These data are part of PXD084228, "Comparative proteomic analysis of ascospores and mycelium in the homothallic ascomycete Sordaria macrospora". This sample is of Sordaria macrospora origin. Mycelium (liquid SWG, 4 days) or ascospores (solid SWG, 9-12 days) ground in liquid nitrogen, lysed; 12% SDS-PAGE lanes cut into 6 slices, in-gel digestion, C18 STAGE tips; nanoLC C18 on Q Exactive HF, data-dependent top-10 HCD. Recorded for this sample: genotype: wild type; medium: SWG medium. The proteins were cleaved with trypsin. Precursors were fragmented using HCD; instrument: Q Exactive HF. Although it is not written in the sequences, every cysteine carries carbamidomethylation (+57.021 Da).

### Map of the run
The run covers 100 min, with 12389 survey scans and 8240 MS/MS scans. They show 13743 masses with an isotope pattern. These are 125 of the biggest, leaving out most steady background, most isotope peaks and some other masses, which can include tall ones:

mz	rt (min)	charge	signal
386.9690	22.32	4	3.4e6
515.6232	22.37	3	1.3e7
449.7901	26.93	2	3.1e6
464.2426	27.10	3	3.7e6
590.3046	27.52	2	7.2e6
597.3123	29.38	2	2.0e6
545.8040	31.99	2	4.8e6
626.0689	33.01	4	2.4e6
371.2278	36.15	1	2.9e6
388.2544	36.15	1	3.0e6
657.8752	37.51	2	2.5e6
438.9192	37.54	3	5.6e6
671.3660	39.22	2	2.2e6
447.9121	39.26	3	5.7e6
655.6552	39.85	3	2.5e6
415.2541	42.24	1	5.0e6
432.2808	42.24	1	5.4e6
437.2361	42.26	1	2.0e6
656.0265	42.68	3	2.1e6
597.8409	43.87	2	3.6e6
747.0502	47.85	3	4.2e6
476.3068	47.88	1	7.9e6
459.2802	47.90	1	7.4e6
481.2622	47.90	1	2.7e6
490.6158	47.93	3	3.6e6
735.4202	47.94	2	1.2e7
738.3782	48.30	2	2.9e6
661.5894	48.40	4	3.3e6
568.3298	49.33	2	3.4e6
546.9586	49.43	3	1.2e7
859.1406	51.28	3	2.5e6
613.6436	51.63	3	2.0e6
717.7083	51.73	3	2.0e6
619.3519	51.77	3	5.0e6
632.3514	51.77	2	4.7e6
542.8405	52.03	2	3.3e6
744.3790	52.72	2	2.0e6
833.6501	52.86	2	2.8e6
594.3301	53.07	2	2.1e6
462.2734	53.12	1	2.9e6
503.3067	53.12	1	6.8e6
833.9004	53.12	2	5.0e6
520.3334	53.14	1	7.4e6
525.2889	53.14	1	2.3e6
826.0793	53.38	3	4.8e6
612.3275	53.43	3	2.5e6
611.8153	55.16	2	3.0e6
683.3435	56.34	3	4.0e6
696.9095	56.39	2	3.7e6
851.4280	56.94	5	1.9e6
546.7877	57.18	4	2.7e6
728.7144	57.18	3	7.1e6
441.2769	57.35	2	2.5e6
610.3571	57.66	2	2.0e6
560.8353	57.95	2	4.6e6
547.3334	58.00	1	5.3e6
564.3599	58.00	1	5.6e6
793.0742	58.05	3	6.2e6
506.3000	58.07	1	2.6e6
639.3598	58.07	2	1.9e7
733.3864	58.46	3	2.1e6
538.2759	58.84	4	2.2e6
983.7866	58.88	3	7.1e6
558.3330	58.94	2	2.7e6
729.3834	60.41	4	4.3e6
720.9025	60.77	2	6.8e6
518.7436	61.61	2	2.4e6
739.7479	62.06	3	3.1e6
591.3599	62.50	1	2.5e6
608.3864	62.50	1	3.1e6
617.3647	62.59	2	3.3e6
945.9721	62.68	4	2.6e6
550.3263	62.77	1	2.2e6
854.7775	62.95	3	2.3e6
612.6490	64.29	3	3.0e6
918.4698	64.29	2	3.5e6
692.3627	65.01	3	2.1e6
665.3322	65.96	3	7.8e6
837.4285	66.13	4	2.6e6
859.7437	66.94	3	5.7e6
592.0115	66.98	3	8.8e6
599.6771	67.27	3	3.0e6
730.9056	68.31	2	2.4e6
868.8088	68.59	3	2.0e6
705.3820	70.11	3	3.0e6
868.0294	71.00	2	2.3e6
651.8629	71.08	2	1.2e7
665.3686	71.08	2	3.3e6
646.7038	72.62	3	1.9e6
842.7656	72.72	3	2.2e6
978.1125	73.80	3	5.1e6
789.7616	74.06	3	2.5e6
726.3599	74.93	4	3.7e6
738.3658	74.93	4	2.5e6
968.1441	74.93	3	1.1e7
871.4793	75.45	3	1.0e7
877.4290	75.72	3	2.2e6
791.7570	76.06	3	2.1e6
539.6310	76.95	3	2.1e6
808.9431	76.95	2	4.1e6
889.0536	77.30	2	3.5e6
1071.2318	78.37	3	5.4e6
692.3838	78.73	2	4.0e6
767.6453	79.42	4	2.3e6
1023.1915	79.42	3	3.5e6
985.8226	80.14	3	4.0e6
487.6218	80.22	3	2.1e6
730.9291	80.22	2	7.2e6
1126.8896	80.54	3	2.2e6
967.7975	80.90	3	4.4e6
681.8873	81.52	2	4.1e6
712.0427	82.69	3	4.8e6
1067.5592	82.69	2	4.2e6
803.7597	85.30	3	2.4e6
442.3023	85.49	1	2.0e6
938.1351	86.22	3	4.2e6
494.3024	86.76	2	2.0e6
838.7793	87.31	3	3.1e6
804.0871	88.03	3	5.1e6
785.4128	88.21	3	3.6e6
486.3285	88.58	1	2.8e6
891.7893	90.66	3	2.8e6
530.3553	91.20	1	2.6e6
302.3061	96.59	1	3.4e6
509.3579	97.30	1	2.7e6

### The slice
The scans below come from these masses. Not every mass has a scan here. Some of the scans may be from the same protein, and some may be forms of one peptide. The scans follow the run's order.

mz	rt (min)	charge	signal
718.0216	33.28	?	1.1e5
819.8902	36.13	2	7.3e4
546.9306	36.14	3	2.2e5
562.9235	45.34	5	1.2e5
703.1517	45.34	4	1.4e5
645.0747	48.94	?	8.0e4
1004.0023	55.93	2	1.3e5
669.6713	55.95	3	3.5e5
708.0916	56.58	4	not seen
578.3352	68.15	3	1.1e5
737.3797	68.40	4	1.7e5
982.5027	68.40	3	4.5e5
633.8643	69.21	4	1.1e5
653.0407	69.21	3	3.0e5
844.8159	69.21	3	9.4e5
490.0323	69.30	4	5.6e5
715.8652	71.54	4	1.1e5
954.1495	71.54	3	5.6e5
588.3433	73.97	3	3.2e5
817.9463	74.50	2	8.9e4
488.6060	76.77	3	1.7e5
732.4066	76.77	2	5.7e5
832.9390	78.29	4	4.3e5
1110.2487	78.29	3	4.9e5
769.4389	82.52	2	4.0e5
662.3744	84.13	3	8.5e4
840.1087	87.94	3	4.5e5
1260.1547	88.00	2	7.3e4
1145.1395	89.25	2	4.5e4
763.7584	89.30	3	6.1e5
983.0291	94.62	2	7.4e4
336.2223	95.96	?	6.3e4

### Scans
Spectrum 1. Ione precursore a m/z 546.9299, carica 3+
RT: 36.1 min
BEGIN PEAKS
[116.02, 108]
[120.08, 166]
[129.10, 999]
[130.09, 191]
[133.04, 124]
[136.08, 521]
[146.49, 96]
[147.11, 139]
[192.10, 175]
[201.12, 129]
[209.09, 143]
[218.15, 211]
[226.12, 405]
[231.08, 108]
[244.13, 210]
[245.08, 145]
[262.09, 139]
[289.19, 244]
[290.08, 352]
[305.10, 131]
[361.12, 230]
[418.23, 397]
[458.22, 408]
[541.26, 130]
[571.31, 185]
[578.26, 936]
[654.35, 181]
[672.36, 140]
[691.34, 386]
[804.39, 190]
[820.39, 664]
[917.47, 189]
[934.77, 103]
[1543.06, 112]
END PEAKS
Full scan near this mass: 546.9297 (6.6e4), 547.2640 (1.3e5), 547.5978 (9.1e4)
Annotated peaks: {"147.11": "y1 +K", "218.15": "y2 +A", "289.19": "y3 +A", "418.23": "y4 +E", "578.26": "y5 +C", "691.34": "y6 +L", "820.39": "y7 +E", "244.13": "b2 +DK", "458.22": "b4 +VD", "571.31": "b5 +I", "672.36": "b6 +T", "129.10": "y1-H2O", "130.09": "y1-NH3", "201.12": "y2-NH3", "226.12": "b2-H2O", "654.35": "b6-H2O", "262.09": "CE-CO internal", "290.08": "CE internal", "361.12": "CEA internal", "133.04": "immonium C(cam)"}
First choice: DKVDITM(ox)ELCEAAK
Conf.: 99%
Source protein: NmrA-like domain-containing protein (SMACR_07352, A0A8S8ZP32)

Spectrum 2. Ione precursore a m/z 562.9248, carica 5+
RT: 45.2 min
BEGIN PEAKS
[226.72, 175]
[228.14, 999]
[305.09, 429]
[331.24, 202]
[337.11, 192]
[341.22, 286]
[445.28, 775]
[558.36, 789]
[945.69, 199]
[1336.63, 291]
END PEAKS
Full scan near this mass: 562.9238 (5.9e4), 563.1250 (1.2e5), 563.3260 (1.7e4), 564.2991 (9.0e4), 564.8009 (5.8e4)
Annotated peaks: {"331.24": "y3 +LAK", "445.28": "y4 +N", "558.36": "y5 +L", "228.14": "VQ internal", "341.22": "LVQ internal"}
First choice: IRPATLQIEHHPYLVQQNLLNLAK picked at isotope +1
Conf.: 55%
Runners-up: other 45%
Source protein: NADP-dependent oxidoreductase domain-containing protein (SMACR_04649, A0A8S8ZGR5), if the peptide is right

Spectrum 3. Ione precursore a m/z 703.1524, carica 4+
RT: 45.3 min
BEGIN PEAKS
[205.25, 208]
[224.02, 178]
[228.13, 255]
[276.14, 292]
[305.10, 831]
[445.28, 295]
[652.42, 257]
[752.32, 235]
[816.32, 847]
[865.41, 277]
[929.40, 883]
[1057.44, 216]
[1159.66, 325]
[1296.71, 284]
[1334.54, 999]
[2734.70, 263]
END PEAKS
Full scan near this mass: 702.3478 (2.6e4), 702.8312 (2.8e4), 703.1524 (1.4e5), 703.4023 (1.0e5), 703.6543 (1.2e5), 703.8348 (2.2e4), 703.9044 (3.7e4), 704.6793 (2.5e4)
Annotated peaks: {"445.28": "y4", "652.42": "b6", "1159.66": "b10", "1296.71": "b11 +H"}
First choice: IRPATLQIEHHPYLVQQNLLNLAK
Conf.: 60%
Runners-up: other 40%
Source protein: NADP-dependent oxidoreductase domain-containing protein (SMACR_04649, A0A8S8ZGR5), if the peptide is right

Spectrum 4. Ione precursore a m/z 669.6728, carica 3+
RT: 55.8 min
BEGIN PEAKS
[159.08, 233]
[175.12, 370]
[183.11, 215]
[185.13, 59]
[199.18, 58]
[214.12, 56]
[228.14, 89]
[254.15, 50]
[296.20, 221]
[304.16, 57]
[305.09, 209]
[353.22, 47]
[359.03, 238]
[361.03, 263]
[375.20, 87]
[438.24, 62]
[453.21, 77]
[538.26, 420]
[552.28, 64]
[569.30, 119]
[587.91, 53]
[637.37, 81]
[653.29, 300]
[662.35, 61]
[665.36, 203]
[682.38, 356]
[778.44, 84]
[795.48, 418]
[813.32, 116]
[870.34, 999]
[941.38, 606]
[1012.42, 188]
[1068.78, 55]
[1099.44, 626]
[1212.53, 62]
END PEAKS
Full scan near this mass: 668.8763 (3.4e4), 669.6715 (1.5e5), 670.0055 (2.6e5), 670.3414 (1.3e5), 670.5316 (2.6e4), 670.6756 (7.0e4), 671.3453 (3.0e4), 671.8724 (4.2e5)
Annotated peaks: {"175.12": "y1 +R", "304.16": "y2 +E", "375.20": "y3 +A", "538.26": "y4 +Y", "653.29": "y5 +D", "813.32": "y6 +C", "870.34": "y7 +G", "941.38": "y8 +A", "1012.42": "y9 +A", "1099.44": "y10 +S", "1212.53": "y11 +I", "228.14": "b3 +AGV", "569.30": "b6 +QNV", "682.38": "b7 +L", "795.48": "b8 +L", "453.21": "b5-NH3", "552.28": "b6-NH3", "665.36": "b7-NH3", "778.44": "b8-NH3", "159.08": "SA internal", "214.12": "NV internal"}
First choice: AGVQNVLLISAAGCDYAER
Conf.: 99%
Source protein: NmrA-like domain-containing protein (SMACR_07352, A0A8S8ZP32)

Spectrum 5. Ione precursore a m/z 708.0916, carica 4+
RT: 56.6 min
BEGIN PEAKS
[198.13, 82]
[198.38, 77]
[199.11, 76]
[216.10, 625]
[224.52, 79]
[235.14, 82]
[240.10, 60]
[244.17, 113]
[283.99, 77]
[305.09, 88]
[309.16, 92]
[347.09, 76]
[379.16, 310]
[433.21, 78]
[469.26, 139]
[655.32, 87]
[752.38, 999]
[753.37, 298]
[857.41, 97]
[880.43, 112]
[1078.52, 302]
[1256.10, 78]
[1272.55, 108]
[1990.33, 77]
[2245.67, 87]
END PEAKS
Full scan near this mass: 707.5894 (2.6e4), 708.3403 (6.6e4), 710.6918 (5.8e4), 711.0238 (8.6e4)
Annotated peaks: {"469.26": "y3 +FFR", "655.32": "y5 +AD", "752.38": "y6 +P", "880.43": "y7 +Q", "1078.52": "y9 +PT", "216.10": "b2 +TN", "379.16": "b3 +Y", "199.11": "PT internal"}
First choice: TNYVATTAFHEVTGEQPTQPADFFR picked at isotope +2
Conf.: 90%
Source protein: NmrA-like domain-containing protein (SMACR_07352, A0A8S8ZP32)

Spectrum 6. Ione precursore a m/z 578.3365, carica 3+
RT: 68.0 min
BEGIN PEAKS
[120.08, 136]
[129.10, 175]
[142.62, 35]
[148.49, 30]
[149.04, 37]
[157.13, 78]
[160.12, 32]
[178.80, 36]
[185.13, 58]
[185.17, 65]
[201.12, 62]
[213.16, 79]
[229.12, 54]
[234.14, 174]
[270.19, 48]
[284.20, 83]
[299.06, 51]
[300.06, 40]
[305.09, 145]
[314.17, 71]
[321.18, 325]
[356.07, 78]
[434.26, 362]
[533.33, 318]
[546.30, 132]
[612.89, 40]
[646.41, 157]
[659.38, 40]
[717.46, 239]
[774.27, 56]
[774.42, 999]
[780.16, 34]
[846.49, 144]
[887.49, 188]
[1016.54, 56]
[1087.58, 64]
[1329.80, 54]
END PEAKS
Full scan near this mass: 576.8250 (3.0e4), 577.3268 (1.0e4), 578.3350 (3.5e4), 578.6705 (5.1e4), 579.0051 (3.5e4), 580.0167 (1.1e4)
Annotated peaks: {"234.14": "y2 +SK", "321.18": "y3 +S", "434.26": "y4 +L", "533.33": "y5 +V", "646.41": "y6 +I", "717.46": "y7 +A", "846.49": "y8 +E", "270.19": "b2 +LR", "546.30": "b4 +EF", "659.38": "b5 +I", "774.42": "b6 +D", "887.49": "b7 +I", "1016.54": "b8 +E", "1087.58": "b9 +A", "129.10": "y1-H2O", "157.13": "AI-CO internal", "185.13": "AI internal", "185.17": "IV-CO internal", "201.12": "LS internal", "213.16": "IV internal", "229.12": "ID internal", "284.20": "AIV internal", "314.17": "IEA internal", "120.08": "immonium F"}
First choice: LREFIDIEAIVLSSK
Conf.: 99%
Source protein: NmrA-like domain-containing protein (SMACR_07352, A0A8S8ZP32)

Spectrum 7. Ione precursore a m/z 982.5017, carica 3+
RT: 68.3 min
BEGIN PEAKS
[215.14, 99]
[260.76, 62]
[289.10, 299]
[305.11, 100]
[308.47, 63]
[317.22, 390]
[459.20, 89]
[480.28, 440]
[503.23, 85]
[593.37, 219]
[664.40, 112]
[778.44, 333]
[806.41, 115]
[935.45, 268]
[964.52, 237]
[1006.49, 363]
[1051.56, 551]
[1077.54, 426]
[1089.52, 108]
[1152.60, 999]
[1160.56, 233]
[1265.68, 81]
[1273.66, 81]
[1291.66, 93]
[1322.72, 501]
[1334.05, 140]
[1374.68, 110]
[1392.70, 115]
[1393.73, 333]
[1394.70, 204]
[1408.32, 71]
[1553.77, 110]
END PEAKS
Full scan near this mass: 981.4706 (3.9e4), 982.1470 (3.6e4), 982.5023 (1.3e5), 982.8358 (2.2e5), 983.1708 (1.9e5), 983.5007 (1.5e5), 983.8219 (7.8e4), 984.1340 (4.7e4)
Annotated peaks: {"317.22": "y3 +GLK", "480.28": "y4 +Y", "593.37": "y5 +L", "664.40": "y6 +A", "778.44": "y7 +N", "964.52": "y8 +W", "1051.56": "y9 +S", "1152.60": "y10 +T", "1265.68": "y11 +L", "1322.72": "y12 +G", "1393.73": "y13 +A", "1553.77": "y14 +C", "806.41": "b8", "935.45": "b9 +E", "1006.49": "b10 +A", "1077.54": "b11 +A", "1291.66": "b13 +TL", "1392.70": "b14 +T", "1160.56": "b12-H2O", "1273.66": "b13-H2O", "1374.68": "b14-H2O", "215.14": "TL internal", "289.10": "CAG internal", "459.20": "SWNA internal"}
First choice: APSNLSHVEAATLTCAGLTSWNALYGLK
Conf.: 99%
Source protein: Enoyl reductase (ER) domain-containing protein (SMACR_08655, A0A8S8ZHV9)

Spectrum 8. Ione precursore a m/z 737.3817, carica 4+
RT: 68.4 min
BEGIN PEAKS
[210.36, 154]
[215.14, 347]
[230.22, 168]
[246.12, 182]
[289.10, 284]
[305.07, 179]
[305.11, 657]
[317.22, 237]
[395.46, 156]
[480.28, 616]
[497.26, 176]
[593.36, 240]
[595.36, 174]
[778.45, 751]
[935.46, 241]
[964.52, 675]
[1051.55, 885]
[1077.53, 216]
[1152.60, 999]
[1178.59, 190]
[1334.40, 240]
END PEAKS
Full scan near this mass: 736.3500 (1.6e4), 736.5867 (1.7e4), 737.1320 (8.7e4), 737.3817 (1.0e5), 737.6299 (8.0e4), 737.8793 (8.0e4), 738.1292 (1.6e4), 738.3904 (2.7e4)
Annotated peaks: {"317.22": "y3 +GLK", "480.28": "y4 +Y", "593.36": "y5 +L", "778.45": "y7 +NA", "964.52": "y8 +W", "1051.55": "y9 +S", "1152.60": "y10 +T", "935.46": "b9", "1077.53": "b11 +AA", "1178.59": "b12 +T", "215.14": "TL internal", "289.10": "CAG internal"}
First choice: APSNLSHVEAATLTCAGLTSWNALYGLK picked at isotope +1
Conf.: 90%
Source protein: Enoyl reductase (ER) domain-containing protein (SMACR_08655, A0A8S8ZHV9)

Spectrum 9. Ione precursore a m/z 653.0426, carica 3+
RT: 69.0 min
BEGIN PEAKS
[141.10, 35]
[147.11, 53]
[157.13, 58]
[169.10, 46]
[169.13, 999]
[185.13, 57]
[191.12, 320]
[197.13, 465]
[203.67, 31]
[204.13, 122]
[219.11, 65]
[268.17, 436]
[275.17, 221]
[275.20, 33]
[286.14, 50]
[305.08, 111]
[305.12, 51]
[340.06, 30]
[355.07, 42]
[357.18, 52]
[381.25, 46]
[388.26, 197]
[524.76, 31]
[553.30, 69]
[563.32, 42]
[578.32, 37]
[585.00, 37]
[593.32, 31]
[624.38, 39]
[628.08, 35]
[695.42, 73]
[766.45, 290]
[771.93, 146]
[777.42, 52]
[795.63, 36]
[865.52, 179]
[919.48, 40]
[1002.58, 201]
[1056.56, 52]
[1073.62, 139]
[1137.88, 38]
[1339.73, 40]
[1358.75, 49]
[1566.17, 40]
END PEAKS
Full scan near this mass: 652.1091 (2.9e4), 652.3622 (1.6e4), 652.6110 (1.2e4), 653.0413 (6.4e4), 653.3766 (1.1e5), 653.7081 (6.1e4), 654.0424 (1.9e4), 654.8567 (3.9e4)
Annotated peaks: {"147.11": "y1 +K", "204.13": "y2 +G", "275.17": "y3 +A", "388.26": "y4 +L", "624.38": "y6 +HV", "695.42": "y7 +A", "766.45": "y8 +A", "865.52": "y9 +V", "1002.58": "y10 +H", "1073.62": "y11 +A", "1358.75": "y14 +GDI", "771.93": "y16^2 +AL", "219.11": "b2 +FA", "191.12": "a2", "141.10": "AP-CO internal", "157.13": "AL-CO internal", "169.10": "AP internal", "169.13": "PV-CO internal", "185.13": "AL internal", "197.13": "PV internal", "268.17": "APV internal", "286.14": "LGD internal", "357.18": "ALGD internal", "381.25": "PVAL internal", "553.30": "PVALGD internal"}
First choice: FAPVALGDIAHVAAHVLAGK
Conf.: 99%
Source protein: NmrA-like domain-containing protein (SMACR_07352, A0A8S8ZP32)

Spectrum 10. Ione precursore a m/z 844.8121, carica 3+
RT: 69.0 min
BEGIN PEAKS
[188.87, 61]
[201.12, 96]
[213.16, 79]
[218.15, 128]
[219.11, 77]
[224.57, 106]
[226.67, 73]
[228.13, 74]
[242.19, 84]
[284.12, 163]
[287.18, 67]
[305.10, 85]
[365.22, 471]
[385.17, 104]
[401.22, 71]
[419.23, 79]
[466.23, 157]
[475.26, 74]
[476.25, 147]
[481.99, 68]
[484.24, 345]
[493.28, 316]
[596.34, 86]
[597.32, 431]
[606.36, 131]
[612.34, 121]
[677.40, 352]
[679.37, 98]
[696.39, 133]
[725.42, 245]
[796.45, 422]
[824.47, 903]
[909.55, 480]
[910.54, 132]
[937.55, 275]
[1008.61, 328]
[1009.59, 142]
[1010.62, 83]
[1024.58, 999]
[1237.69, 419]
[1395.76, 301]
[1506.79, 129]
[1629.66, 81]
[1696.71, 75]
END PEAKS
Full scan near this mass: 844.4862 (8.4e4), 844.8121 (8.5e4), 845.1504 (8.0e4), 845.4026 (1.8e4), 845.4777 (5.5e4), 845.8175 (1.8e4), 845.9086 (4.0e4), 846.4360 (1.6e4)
Annotated peaks: {"218.15": "y2 +AK", "365.22": "y3 +F", "493.28": "y4 +Q", "606.36": "y5 +L", "677.40": "y6 +A", "824.47": "y7 +F", "937.55": "y8 +L", "1024.58": "y9 +S", "1237.69": "y12 +GGV", "1395.76": "y14 +GT", "596.34": "b6", "796.45": "b8 +TV", "909.55": "b9 +L", "1008.61": "b10 +V", "201.12": "y2-NH3", "475.26": "y4-H2O", "476.25": "y4-NH3", "1506.79": "y15-NH3", "679.37": "b7-H2O", "696.39": "b15-NH3^2", "213.16": "VL internal", "219.11": "FA internal", "228.13": "VQ internal", "242.19": "LK internal", "284.12": "PGE internal", "385.17": "PGET internal", "419.23": "SLFA internal", "484.24": "PGETV internal", "597.32": "PGETVL internal"}
First choice: ALKPGETVLVQGTGGVSLFALQFAK picked at isotope +1
Conf.: 95%
Source protein: Enoyl reductase (ER) domain-containing protein (SMACR_08655, A0A8S8ZHV9)

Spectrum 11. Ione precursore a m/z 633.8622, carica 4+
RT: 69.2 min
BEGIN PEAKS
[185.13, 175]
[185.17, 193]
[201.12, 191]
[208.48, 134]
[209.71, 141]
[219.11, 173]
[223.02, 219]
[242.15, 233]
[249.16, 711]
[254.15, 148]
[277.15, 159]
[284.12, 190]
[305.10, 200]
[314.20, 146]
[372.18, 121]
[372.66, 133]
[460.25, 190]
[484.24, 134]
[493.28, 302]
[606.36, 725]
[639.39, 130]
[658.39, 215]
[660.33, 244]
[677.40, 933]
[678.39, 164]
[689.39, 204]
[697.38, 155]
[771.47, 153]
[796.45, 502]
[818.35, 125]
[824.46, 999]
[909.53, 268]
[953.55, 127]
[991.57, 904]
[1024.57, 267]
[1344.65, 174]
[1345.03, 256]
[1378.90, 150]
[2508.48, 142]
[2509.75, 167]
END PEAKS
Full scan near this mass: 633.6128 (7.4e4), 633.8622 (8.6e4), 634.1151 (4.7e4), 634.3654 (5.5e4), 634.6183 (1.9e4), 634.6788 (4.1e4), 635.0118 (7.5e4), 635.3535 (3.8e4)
Annotated peaks: {"493.28": "y4", "606.36": "y5 +L", "677.40": "y6 +A", "824.46": "y7 +F", "1024.57": "y9 +SL", "185.13": "b2 +AL", "697.38": "b7", "796.45": "b8 +V", "909.53": "b9 +L", "201.12": "y2-NH3", "689.39": "y14-H2O^2", "991.57": "b10-NH3", "219.11": "FA internal", "242.15": "LQ internal", "284.12": "PGE internal", "314.20": "TVL internal", "460.25": "FALQ internal", "484.24": "PGETV internal"}
First choice: ALKPGETVLVQGTGGVSLFALQFAK picked at isotope +1
Conf.: 85%
Runners-up: other 15%
Source protein: Enoyl reductase (ER) domain-containing protein (SMACR_08655, A0A8S8ZHV9)

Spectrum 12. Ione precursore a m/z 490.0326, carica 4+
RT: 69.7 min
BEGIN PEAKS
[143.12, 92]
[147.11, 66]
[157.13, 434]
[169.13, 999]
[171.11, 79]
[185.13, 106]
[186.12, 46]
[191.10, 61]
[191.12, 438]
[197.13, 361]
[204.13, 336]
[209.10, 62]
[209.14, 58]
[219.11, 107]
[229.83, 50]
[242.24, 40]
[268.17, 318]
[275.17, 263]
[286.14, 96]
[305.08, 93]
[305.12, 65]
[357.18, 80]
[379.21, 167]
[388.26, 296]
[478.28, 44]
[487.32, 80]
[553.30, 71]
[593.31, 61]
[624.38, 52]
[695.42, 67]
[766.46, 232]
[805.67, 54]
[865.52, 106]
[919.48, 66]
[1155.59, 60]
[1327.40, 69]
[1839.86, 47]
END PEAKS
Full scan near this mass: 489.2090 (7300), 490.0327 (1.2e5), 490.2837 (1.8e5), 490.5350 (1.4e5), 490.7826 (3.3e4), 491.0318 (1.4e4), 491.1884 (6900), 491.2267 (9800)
Same neutral mass as scan 9, in a different charge state. Recurring here: scan 9's y1, y2, y3, y4, y6, y7, y8 and y9.
Annotated peaks: {"147.11": "y1 +K", "204.13": "y2 +G", "275.17": "y3 +A", "388.26": "y4 +L", "487.32": "y5 +V", "624.38": "y6 +H", "695.42": "y7 +A", "766.46": "y8 +A", "865.52": "y9 +V", "219.11": "b2 +FA", "186.12": "y2-H2O", "191.12": "a2", "268.17": "APV internal", "286.14": "LGD internal", "357.18": "ALGD internal", "379.21": "AHVA internal", "553.30": "PVALGD internal"}
First choice: FAPVALGDIAHVAAHVLAGK
Conf.: 99%
Source protein: NmrA-like domain-containing protein (SMACR_07352, A0A8S8ZP32)

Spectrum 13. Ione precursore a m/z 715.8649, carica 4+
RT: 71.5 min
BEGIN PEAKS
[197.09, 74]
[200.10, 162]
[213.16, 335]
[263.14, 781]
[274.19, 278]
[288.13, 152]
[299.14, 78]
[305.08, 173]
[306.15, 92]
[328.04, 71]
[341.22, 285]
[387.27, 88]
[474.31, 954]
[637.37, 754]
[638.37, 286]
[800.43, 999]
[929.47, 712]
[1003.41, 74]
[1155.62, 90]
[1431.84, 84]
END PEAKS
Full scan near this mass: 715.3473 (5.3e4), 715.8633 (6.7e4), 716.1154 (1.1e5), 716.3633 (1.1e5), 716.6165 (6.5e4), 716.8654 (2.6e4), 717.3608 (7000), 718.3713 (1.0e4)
Annotated peaks: {"274.19": "y2 +VR", "387.27": "y3 +L", "474.31": "y4 +S", "637.37": "y5 +Y", "800.43": "y6 +Y", "929.47": "y7 +E", "213.16": "b2 +VL", "341.22": "b3 +Q", "200.10": "QA internal"}
First choice: VLQAQADIDDSEKEYLLEYYSLVR
Conf.: 90%
Source protein: NmrA-like domain-containing protein (SMACR_07352, A0A8S8ZP32)

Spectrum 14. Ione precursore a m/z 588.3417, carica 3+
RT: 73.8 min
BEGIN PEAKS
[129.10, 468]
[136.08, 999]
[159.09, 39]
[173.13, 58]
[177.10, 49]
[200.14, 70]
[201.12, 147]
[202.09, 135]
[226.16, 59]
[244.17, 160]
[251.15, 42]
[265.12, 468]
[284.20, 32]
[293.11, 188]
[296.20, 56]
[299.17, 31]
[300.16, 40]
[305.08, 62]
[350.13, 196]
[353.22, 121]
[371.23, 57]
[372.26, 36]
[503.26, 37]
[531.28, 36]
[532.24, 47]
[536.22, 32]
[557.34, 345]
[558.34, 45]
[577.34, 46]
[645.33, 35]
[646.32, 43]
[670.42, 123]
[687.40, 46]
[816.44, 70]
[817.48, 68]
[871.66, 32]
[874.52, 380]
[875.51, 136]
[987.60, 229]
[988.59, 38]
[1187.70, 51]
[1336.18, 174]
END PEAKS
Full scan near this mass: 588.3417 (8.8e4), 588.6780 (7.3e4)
Annotated peaks: {"244.17": "y2 +PK", "372.26": "y3 +K", "557.34": "y6 +GGA", "670.42": "y7 +L", "817.48": "y8 +F", "874.52": "y9 +G", "987.60": "y10 +I", "1187.70": "y12 +SL", "293.11": "b2 +YE", "350.13": "b3 +G", "129.10": "y1-H2O", "645.33": "b6-H2O", "265.12": "a2", "173.13": "IS-CO internal", "200.14": "AK internal", "201.12": "IS internal", "284.20": "GII internal", "299.17": "LGGA internal", "300.16": "EGI internal", "371.23": "GIIS internal", "136.08": "immonium Y"}
First choice: YEGIISLIGFLGGAKPK
Conf.: 99%
Source protein: Enoyl reductase (ER) domain-containing protein (SMACR_08655, A0A8S8ZHV9)

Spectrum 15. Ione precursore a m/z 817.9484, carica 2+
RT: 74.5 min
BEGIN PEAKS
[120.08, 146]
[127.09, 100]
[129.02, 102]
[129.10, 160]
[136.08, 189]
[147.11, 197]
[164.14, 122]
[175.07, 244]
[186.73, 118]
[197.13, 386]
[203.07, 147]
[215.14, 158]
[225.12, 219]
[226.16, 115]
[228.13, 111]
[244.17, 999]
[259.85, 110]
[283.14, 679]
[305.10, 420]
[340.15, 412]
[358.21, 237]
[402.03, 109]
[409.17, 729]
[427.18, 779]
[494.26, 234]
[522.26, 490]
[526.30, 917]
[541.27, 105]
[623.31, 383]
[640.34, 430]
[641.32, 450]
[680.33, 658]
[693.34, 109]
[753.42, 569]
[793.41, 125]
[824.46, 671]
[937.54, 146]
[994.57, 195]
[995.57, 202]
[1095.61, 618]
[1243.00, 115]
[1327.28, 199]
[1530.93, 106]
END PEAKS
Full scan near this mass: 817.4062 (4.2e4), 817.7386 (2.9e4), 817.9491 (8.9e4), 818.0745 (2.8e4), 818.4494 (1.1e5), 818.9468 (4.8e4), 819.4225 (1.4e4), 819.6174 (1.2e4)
Annotated peaks: {"147.11": "y1 +K", "244.17": "y2 +P", "358.21": "y3 +N", "526.30": "y5 +PA", "640.34": "y6 +N", "753.42": "y7 +L", "824.46": "y8 +A", "937.54": "y9 +L", "994.57": "y10 +G", "1095.61": "y11 +T", "225.12": "b2 +(pyro)-QI", "340.15": "b3 +D", "427.18": "b4 +S", "641.32": "b6 +IT", "129.10": "y1-H2O", "226.16": "y2-H2O", "409.17": "b4-H2O", "522.26": "b5-H2O", "623.31": "b6-H2O", "680.33": "b7-H2O", "793.41": "b8-H2O", "197.13": "a2", "175.07": "DS-CO internal", "203.07": "DS internal", "215.14": "IT internal", "228.13": "LN internal", "283.14": "NPA internal", "995.57": "y10 13C"}
First choice: (pyro)-QIDSITGLALNPANPK
Conf.: 90%
Source protein: NmrA-like domain-containing protein (SMACR_07352, A0A8S8ZP32)

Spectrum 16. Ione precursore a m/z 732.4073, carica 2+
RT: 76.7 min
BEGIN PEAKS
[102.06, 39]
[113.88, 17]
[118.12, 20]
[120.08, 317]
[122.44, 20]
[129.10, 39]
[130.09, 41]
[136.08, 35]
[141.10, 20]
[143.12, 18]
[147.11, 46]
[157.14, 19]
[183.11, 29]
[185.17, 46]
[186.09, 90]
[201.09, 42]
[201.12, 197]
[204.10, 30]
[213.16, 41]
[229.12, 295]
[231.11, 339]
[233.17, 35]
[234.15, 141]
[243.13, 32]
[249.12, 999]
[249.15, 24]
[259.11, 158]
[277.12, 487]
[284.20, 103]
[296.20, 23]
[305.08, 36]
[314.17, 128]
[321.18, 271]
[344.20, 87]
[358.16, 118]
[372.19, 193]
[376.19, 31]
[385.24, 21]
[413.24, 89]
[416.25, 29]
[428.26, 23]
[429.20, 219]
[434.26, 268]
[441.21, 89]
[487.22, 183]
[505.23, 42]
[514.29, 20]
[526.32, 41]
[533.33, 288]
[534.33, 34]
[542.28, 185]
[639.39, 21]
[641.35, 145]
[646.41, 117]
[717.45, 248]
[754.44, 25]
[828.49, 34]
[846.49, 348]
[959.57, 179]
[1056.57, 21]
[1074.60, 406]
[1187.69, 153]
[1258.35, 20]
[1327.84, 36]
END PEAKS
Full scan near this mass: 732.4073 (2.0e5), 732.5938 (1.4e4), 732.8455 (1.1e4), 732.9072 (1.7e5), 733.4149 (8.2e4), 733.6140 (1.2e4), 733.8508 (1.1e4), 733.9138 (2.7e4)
Against scan 6, this peptide measures about 269.19 Da lighter. The peaks in common include scan 6's y2, y3, y4, y5, y6, y7 and y8. Moved by the same mass: that scan's b4 to 277.12 (b2 here), b6 to 505.23 (b4 here).
Annotated peaks: {"147.11": "y1 +K", "234.15": "y2 +S", "321.18": "y3 +S", "434.26": "y4 +L", "533.33": "y5 +V", "646.41": "y6 +I", "717.45": "y7 +A", "846.49": "y8 +E", "959.57": "y9 +I", "1074.60": "y10 +D", "1187.69": "y11 +I", "277.12": "b2 +EF", "505.23": "b4 +ID", "129.10": "y1-H2O", "130.09": "y1-NH3", "416.25": "y4-H2O", "828.49": "y8-H2O", "259.11": "b2-H2O", "372.19": "b3-H2O", "487.22": "b4-H2O", "102.06": "a1", "249.12": "a2", "183.11": "LS-H2O internal", "185.17": "IV-CO internal", "201.09": "EA internal", "201.12": "LS internal", "213.16": "IV internal", "229.12": "ID internal", "243.13": "IE internal", "284.20": "AIV internal", "314.17": "IEA internal", "358.16": "DIE internal", "376.19": "FID internal", "413.24": "EAIV internal", "429.20": "DIEA internal", "120.08": "immonium F"}
First choice: EFIDIEAIVLSSK
Conf.: 99%
Source protein: NmrA-like domain-containing protein (SMACR_07352, A0A8S8ZP32)

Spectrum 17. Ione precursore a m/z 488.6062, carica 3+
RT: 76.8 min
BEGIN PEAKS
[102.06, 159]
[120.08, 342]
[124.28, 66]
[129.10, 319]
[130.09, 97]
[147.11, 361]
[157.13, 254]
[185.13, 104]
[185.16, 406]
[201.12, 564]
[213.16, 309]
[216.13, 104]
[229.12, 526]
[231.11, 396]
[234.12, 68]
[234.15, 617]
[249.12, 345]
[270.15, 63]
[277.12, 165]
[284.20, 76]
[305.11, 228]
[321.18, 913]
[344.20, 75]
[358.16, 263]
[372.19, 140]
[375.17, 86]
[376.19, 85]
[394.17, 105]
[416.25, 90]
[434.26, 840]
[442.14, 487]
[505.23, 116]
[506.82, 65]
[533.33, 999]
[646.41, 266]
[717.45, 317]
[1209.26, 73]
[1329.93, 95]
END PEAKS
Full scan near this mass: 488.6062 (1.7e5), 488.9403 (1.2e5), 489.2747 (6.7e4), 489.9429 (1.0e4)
Same neutral mass as scan 16, at another charge and at about the same time. Shared peaks include scan 16's b4, y1, y2, y3, y4, y5, y6 and y7.
Annotated peaks: {"147.11": "y1 +K", "234.15": "y2 +S", "321.18": "y3 +S", "434.26": "y4 +L", "533.33": "y5 +V", "646.41": "y6 +I", "717.45": "y7 +A", "277.12": "b2 +EF", "505.23": "b4 +ID", "129.10": "y1-H2O", "130.09": "y1-NH3", "216.13": "y2-H2O", "416.25": "y4-H2O", "372.19": "b3-H2O", "102.06": "a1", "249.12": "a2", "157.13": "AI-CO internal", "185.13": "AI internal", "185.16": "IV-CO internal", "201.12": "LS internal", "213.16": "IV internal", "229.12": "ID internal", "284.20": "AIV internal", "358.16": "DIE internal", "376.19": "FID internal", "120.08": "immonium F"}
First choice: EFIDIEAIVLSSK
Conf.: 99%
Source protein: NmrA-like domain-containing protein (SMACR_07352, A0A8S8ZP32)

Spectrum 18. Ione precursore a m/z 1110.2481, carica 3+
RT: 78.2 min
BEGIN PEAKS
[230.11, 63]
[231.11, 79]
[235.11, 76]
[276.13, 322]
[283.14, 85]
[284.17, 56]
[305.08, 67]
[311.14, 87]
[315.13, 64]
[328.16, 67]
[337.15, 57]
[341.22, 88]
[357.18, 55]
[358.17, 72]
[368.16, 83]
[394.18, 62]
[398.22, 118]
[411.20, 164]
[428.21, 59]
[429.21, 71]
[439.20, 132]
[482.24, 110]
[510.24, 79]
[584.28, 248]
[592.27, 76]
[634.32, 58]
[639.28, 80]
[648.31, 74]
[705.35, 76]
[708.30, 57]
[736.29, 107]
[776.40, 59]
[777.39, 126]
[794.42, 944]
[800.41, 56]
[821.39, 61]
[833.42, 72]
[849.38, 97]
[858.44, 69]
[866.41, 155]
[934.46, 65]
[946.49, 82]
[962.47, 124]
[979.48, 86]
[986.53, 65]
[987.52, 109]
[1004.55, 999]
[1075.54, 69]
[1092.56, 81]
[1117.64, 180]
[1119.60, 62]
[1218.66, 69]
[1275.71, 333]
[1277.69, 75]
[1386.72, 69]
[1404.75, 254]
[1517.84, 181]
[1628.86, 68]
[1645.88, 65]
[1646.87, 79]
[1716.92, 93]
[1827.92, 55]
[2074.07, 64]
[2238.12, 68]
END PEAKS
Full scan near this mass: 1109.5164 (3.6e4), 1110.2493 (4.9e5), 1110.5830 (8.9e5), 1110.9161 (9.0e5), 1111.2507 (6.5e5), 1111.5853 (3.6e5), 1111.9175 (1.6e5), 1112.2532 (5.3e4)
Annotated peaks: {"284.17": "y2 +HK", "398.22": "y3 +N", "584.28": "y5 +GE", "794.42": "y7 +PI", "1004.55": "y9 +PL", "1117.64": "y10 +L", "1218.66": "y11 +T", "1275.71": "y12 +G", "1404.75": "y13 +E", "1517.84": "y14 +L", "1645.88": "y15 +Q", "1716.92": "y16 +A", "2074.07": "y19 +TQQ", "276.13": "b3 +AGF", "439.20": "b4 +Y", "510.24": "b5 +A", "639.28": "b6 +E", "866.41": "b8 +NL", "979.48": "b9 +L", "1092.56": "b10 +L", "776.40": "y7-H2O", "777.39": "y7-NH3", "986.53": "y9-H2O", "987.52": "y9-NH3", "1386.72": "y13-H2O", "1628.86": "y15-NH3", "736.29": "b7-NH3", "849.38": "b8-NH3", "962.47": "b9-NH3", "1075.54": "b10-NH3", "411.20": "a4", "482.24": "a5", "230.11": "TQ internal", "235.11": "YA internal", "283.14": "FY-CO internal", "311.14": "FY internal", "315.13": "AEN internal", "328.16": "QQA internal", "341.22": "NLL internal", "357.18": "ENL internal", "358.17": "TQQ internal", "368.16": "GFY internal", "428.21": "AENL internal", "429.21": "TQQA internal", "648.31": "PIGENH internal", "1646.87": "y15 13C"}
First choice: AGFYAENLLLYTQQAQLEGTLPLPIGENHK
Conf.: 99%
Source protein: NmrA-like domain-containing protein (SMACR_07352, A0A8S8ZP32)

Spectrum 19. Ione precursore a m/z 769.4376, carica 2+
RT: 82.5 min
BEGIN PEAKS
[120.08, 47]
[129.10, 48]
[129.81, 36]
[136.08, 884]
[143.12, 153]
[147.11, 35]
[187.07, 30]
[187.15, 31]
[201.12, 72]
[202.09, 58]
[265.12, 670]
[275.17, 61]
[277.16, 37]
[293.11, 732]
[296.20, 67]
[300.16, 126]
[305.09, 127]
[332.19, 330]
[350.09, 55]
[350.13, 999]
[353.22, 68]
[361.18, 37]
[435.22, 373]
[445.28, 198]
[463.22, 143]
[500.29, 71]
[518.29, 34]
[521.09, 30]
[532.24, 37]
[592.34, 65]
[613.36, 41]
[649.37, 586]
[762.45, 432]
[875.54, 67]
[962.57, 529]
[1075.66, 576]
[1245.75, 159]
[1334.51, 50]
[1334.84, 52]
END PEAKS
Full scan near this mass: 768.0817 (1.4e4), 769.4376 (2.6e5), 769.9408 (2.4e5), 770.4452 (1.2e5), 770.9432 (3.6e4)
Relative to scan 14, the neutral mass is about 225.14 Da lighter. The peaks in common include that scan's b2 and b3. Shifted by that mass: that scan's y3 to 147.11 (y1 here), y6 to 332.19 (y4 here), y7 to 445.28 (y5 here), y8 to 592.34 (y6 here), y9 to 649.37 (y7 here).
Annotated peaks: {"147.11": "y1 +K", "275.17": "y3 +GA", "332.19": "y4 +G", "445.28": "y5 +L", "592.34": "y6 +F", "649.37": "y7 +G", "762.45": "y8 +I", "875.54": "y9 +L", "962.57": "y10 +S", "1075.66": "y11 +I", "1245.75": "y13 +GI", "293.11": "b2 +YE", "350.13": "b3 +G", "463.22": "b4 +I", "129.10": "y1-H2O", "201.12": "y2-NH3", "265.12": "a2", "435.22": "a4", "187.07": "EG internal", "300.16": "EGI internal", "120.08": "immonium F", "136.08": "immonium Y"}
First choice: YEGIISLIGFLGGAK
Conf.: 99%
Source protein: Enoyl reductase (ER) domain-containing protein (SMACR_08655, A0A8S8ZHV9)

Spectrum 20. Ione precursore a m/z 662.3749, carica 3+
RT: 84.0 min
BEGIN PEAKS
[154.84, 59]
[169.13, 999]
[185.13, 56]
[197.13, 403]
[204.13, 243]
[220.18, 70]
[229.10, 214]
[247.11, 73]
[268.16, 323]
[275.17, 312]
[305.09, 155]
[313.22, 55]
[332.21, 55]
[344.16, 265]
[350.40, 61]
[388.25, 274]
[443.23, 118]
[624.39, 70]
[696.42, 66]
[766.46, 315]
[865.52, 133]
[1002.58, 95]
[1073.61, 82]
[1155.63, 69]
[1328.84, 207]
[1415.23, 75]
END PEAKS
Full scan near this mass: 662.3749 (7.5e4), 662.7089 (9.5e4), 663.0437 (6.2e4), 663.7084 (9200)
Against scan 9, this peptide measures about 28.00 Da heavier. Shared peaks include scan 9's y2, y3, y4, y6, y8, y9, y10 and y11. Moved by the same mass: scan 9's b2 to 247.11.
Annotated peaks: {"204.13": "y2 +GK", "275.17": "y3 +A", "388.25": "y4 +L", "624.39": "y6 +HV", "766.46": "y8 +AA", "865.52": "y9 +V", "1002.58": "y10 +H", "1073.61": "y11 +A", "247.11": "b2 +(fo)-FA", "344.16": "b3 +P", "443.23": "b4 +V", "229.10": "b2-H2O", "169.13": "PV-CO internal", "185.13": "AL internal", "197.13": "PV internal", "268.16": "APV internal"}
First choice: (fo)-FAPVALGDIAHVAAHVLAGK
Conf.: 85%
Runners-up: other 15%
Source protein: NmrA-like domain-containing protein (SMACR_07352, A0A8S8ZP32)

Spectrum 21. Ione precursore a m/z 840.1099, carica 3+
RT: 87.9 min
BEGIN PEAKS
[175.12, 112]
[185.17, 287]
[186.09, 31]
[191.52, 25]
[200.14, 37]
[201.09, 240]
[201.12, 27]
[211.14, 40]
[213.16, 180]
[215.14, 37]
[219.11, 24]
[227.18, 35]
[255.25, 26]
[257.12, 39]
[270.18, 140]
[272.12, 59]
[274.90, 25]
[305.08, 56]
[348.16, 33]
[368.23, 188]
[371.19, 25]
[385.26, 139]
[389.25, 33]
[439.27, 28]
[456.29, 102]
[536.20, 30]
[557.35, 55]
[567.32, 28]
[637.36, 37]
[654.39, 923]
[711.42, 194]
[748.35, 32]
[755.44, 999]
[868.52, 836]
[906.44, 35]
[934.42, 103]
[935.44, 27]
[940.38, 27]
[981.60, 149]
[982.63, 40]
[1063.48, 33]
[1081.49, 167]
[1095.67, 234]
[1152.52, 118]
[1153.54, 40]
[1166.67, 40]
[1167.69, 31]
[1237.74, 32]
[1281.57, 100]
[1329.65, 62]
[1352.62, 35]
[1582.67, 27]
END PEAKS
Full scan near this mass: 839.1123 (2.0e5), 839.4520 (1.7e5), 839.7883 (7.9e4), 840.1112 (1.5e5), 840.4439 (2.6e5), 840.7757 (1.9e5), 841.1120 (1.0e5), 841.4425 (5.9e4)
Annotated peaks: {"175.12": "y1 +R", "385.26": "y3 +PI", "456.29": "y4 +A", "557.35": "y5 +T", "654.39": "y6 +P", "755.44": "y7 +T", "868.52": "y8 +I", "981.60": "y9 +L", "1095.67": "y10 +N", "1166.67": "y11 +A", "1237.74": "y12 +A", "213.16": "b2 +VL", "270.18": "b3 +G", "748.35": "b7", "934.42": "b8 +W", "1081.49": "b9 +F", "1152.52": "b10 +A", "1281.57": "b11 +E", "1352.62": "b12 +A", "368.23": "y3-NH3", "439.27": "y4-NH3", "637.36": "y6-NH3", "1063.48": "b9-H2O", "185.17": "a2", "906.44": "a8", "186.09": "AN internal", "201.09": "AE internal", "211.14": "PI internal", "215.14": "IT internal", "219.11": "FA internal", "227.18": "LI internal", "257.12": "AAN internal", "272.12": "AEA internal", "348.16": "FAE internal", "371.19": "TPTA internal"}
First choice: VLGFSDEWFAEAANLITPTAPIR
Conf.: 99%
Source protein: allantoicase (SMACR_02497, A0A8S8ZGK0)

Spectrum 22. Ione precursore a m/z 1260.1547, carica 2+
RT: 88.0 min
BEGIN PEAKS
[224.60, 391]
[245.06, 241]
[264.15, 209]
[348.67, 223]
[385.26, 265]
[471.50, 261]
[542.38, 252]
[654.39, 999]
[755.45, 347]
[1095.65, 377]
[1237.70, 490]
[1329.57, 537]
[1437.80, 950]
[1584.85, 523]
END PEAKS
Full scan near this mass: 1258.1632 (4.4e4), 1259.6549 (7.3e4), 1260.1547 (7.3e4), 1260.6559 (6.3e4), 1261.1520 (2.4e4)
Annotated peaks: {"385.26": "y3 +PIR", "654.39": "y6 +PTA", "755.45": "y7 +T", "1095.65": "y10 +NLI", "1237.70": "y12 +AA", "1437.80": "y14 +AE", "1584.85": "y15 +F"}
First choice: VLGFSDEWFAEAANLITPTAPIR picked at isotope +1
Conf.: 90%
Source protein: allantoicase (SMACR_02497, A0A8S8ZGK0)

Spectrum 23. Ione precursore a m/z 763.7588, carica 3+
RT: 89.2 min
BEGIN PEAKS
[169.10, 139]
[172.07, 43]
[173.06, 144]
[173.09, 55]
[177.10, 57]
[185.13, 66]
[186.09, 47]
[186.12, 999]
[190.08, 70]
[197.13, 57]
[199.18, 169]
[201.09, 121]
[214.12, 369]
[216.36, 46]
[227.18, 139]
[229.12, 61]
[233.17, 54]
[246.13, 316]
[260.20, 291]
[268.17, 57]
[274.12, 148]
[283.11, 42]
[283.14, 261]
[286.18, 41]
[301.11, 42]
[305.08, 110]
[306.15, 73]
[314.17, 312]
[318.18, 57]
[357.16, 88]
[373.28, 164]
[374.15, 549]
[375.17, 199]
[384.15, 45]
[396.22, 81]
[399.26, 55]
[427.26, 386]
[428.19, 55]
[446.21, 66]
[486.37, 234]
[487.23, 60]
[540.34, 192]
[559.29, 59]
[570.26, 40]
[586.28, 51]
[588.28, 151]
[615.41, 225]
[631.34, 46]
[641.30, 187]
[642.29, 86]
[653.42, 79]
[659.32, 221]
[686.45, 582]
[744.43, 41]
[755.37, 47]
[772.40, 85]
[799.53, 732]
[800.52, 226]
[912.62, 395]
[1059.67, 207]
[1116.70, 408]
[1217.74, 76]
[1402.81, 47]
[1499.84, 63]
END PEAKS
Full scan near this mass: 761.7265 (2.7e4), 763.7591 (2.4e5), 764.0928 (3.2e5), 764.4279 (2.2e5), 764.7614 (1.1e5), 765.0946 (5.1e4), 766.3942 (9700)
Annotated peaks: {"260.20": "y2 +LK", "373.28": "y3 +L", "486.37": "y4 +L", "615.41": "y5 +E", "686.45": "y6 +A", "799.53": "y7 +I", "912.62": "y8 +L", "1059.67": "y9 +F", "1116.70": "y10 +G", "1217.74": "y11 +T", "1402.81": "y13 +GQ", "214.12": "b2 +NV", "374.15": "b3 +C", "487.23": "b4 +I", "588.28": "b5 +T", "659.32": "b6 +A", "772.40": "b7 +I", "1499.84": "y14-H2O", "570.26": "b5-H2O", "641.30": "b6-H2O", "642.29": "b6-NH3", "755.37": "b7-NH3", "186.12": "a2", "173.06": "DG internal", "173.09": "TA internal", "185.13": "AI internal", "186.09": "GQ internal", "199.18": "LI-CO internal", "201.09": "AE internal", "227.18": "LI internal", "229.12": "ID internal", "246.13": "CI-CO internal", "268.17": "ITA-H2O internal", "274.12": "CI internal", "286.18": "ITA internal", "301.11": "DGQ internal", "306.15": "TGF internal", "314.17": "IAE internal", "318.18": "GFL internal", "399.26": "ITAI internal", "427.26": "LIAE internal", "446.21": "CITA internal"}
First choice: NVCITAIDGQTGFLIAELLLK
Conf.: 99%
Source protein: NmrA-like domain-containing protein (SMACR_07352, A0A8S8ZP32)

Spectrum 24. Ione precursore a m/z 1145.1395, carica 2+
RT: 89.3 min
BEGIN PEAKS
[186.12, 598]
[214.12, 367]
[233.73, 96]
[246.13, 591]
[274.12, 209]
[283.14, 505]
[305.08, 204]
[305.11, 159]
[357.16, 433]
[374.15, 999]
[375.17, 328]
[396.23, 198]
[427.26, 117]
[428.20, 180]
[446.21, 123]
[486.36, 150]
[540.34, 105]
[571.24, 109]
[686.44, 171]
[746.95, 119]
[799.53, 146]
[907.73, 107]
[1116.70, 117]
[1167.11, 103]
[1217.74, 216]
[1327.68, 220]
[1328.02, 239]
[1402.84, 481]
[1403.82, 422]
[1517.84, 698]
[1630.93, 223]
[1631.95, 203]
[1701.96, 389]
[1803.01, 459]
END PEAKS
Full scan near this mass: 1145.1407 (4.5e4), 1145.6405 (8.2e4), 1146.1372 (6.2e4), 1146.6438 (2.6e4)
Same neutral mass as scan 23, in a different charge state and at about the same time. Shared peaks include that scan's b2, b3, y4, y6, y7, y10 and y11.
Annotated peaks: {"486.36": "y4", "686.44": "y6 +AE", "799.53": "y7 +I", "1116.70": "y10 +GFL", "1217.74": "y11 +T", "1402.84": "y13 +GQ", "1517.84": "y14 +D", "1630.93": "y15 +I", "1701.96": "y16 +A", "1803.01": "y17 +T", "214.12": "b2 +NV", "374.15": "b3 +C", "186.12": "a2", "246.13": "CI-CO internal", "274.12": "CI internal", "357.16": "CIT-H2O internal", "375.17": "CIT internal", "427.26": "LIAE internal", "446.21": "CITA internal"}
First choice: NVCITAIDGQTGFLIAELLLK
Conf.: 90%
Source protein: NmrA-like domain-containing protein (SMACR_07352, A0A8S8ZP32)

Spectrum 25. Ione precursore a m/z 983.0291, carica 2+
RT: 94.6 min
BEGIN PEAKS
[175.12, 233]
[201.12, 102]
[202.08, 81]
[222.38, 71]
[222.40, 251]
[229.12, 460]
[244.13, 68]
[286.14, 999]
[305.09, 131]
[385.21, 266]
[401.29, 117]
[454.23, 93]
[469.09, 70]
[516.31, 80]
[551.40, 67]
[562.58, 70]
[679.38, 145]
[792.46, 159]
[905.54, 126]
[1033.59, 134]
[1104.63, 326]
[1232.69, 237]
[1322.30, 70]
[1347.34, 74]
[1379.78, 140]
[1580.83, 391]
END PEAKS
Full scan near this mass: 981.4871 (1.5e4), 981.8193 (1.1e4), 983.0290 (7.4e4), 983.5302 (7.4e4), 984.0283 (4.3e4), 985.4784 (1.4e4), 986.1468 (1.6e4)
Annotated peaks: {"175.12": "y1 +R", "401.29": "y3 +LL", "516.31": "y4 +D", "679.38": "y5 +Y", "792.46": "y6 +L", "905.54": "y7 +L", "1033.59": "y8 +Q", "1104.63": "y9 +A", "1232.69": "y10 +Q", "1379.78": "y11 +F", "1580.83": "y13 +SN", "229.12": "b2 +(fo)-SI", "286.14": "b3 +G", "385.21": "b4 +V", "454.23": "b5-H2O", "201.12": "a2", "202.08": "SN internal", "244.13": "GVS internal"}
First choice: (fo)-SIGVSNFQAQLLYDLLR
Conf.: 75%
Runners-up: S(fo)IGVSNFQAQLLYDLLR 10%; other 15%
Source protein: NADP-dependent oxidoreductase domain-containing protein (SMACR_04649, A0A8S8ZGR5)

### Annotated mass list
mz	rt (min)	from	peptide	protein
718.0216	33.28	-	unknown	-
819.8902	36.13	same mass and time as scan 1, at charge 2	DKVDITM(ox)ELCEAAK	NmrA-like domain-containing protein (A0A8S8ZP32)
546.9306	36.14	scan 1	DKVDITM(ox)ELCEAAK	NmrA-like domain-containing protein (A0A8S8ZP32)
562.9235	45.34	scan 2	IRPATLQIEHHPYLVQQNLLNLAK picked at isotope +1 (uncertain)	NADP-dependent oxidoreductase domain-containing protein (A0A8S8ZGR5), if the peptide is right
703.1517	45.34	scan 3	IRPATLQIEHHPYLVQQNLLNLAK (uncertain)	NADP-dependent oxidoreductase domain-containing protein (A0A8S8ZGR5), if the peptide is right
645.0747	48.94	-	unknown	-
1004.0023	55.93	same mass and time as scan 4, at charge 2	AGVQNVLLISAAGCDYAER	NmrA-like domain-containing protein (A0A8S8ZP32)
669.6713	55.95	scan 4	AGVQNVLLISAAGCDYAER	NmrA-like domain-containing protein (A0A8S8ZP32)
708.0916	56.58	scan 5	TNYVATTAFHEVTGEQPTQPADFFR picked at isotope +2	NmrA-like domain-containing protein (A0A8S8ZP32)
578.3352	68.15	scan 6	LREFIDIEAIVLSSK	NmrA-like domain-containing protein (A0A8S8ZP32)
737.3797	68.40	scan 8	APSNLSHVEAATLTCAGLTSWNALYGLK picked at isotope +1	Enoyl reductase (ER) domain-containing protein (A0A8S8ZHV9)
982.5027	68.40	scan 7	APSNLSHVEAATLTCAGLTSWNALYGLK	Enoyl reductase (ER) domain-containing protein (A0A8S8ZHV9)
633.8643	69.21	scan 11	ALKPGETVLVQGTGGVSLFALQFAK picked at isotope +1	Enoyl reductase (ER) domain-containing protein (A0A8S8ZHV9)
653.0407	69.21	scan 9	FAPVALGDIAHVAAHVLAGK	NmrA-like domain-containing protein (A0A8S8ZP32)
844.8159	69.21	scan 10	ALKPGETVLVQGTGGVSLFALQFAK picked at isotope +1	Enoyl reductase (ER) domain-containing protein (A0A8S8ZHV9)
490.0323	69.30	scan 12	FAPVALGDIAHVAAHVLAGK	NmrA-like domain-containing protein (A0A8S8ZP32)
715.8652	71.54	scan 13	VLQAQADIDDSEKEYLLEYYSLVR	NmrA-like domain-containing protein (A0A8S8ZP32)
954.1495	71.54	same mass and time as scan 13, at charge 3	VLQAQADIDDSEKEYLLEYYSLVR	NmrA-like domain-containing protein (A0A8S8ZP32)
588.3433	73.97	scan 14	YEGIISLIGFLGGAKPK	Enoyl reductase (ER) domain-containing protein (A0A8S8ZHV9)
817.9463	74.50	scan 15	(pyro)-QIDSITGLALNPANPK	NmrA-like domain-containing protein (A0A8S8ZP32)
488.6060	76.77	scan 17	EFIDIEAIVLSSK	NmrA-like domain-containing protein (A0A8S8ZP32)
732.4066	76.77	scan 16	EFIDIEAIVLSSK	NmrA-like domain-containing protein (A0A8S8ZP32)
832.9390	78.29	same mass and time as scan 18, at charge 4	AGFYAENLLLYTQQAQLEGTLPLPIGENHK	NmrA-like domain-containing protein (A0A8S8ZP32)
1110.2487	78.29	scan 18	AGFYAENLLLYTQQAQLEGTLPLPIGENHK	NmrA-like domain-containing protein (A0A8S8ZP32)
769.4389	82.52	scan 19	YEGIISLIGFLGGAK	Enoyl reductase (ER) domain-containing protein (A0A8S8ZHV9)
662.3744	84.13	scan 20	(fo)-FAPVALGDIAHVAAHVLAGK	NmrA-like domain-containing protein (A0A8S8ZP32)
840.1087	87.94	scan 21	VLGFSDEWFAEAANLITPTAPIR	allantoicase (A0A8S8ZGK0)
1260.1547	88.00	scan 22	VLGFSDEWFAEAANLITPTAPIR picked at isotope +1	allantoicase (A0A8S8ZGK0)
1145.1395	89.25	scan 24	NVCITAIDGQTGFLIAELLLK	NmrA-like domain-containing protein (A0A8S8ZP32)
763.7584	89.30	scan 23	NVCITAIDGQTGFLIAELLLK	NmrA-like domain-containing protein (A0A8S8ZP32)
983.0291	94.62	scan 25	(fo)-SIGVSNFQAQLLYDLLR (site uncertain)	NADP-dependent oxidoreductase domain-containing protein (A0A8S8ZGR5)
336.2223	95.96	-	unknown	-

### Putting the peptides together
- Scans 1, 4, 5, 6, 9, 12, 13, 15, 16, 17, 18, 20, 23 and 24: 10 peptides of NmrA-like domain-containing protein (SMACR_07352, A0A8S8ZP32). These scans cover residues 4-24, 31-46, 89-102, 104-122, 128-142, 158-207, 259-282 and 286-310 of its 326 residues.
- Scans 7, 8, 10, 11, 14 and 19: 4 peptides of Enoyl reductase (ER) domain-containing protein (SMACR_08655, A0A8S8ZHV9). These scans cover residues 128-180 and 251-267 of its 338 residues.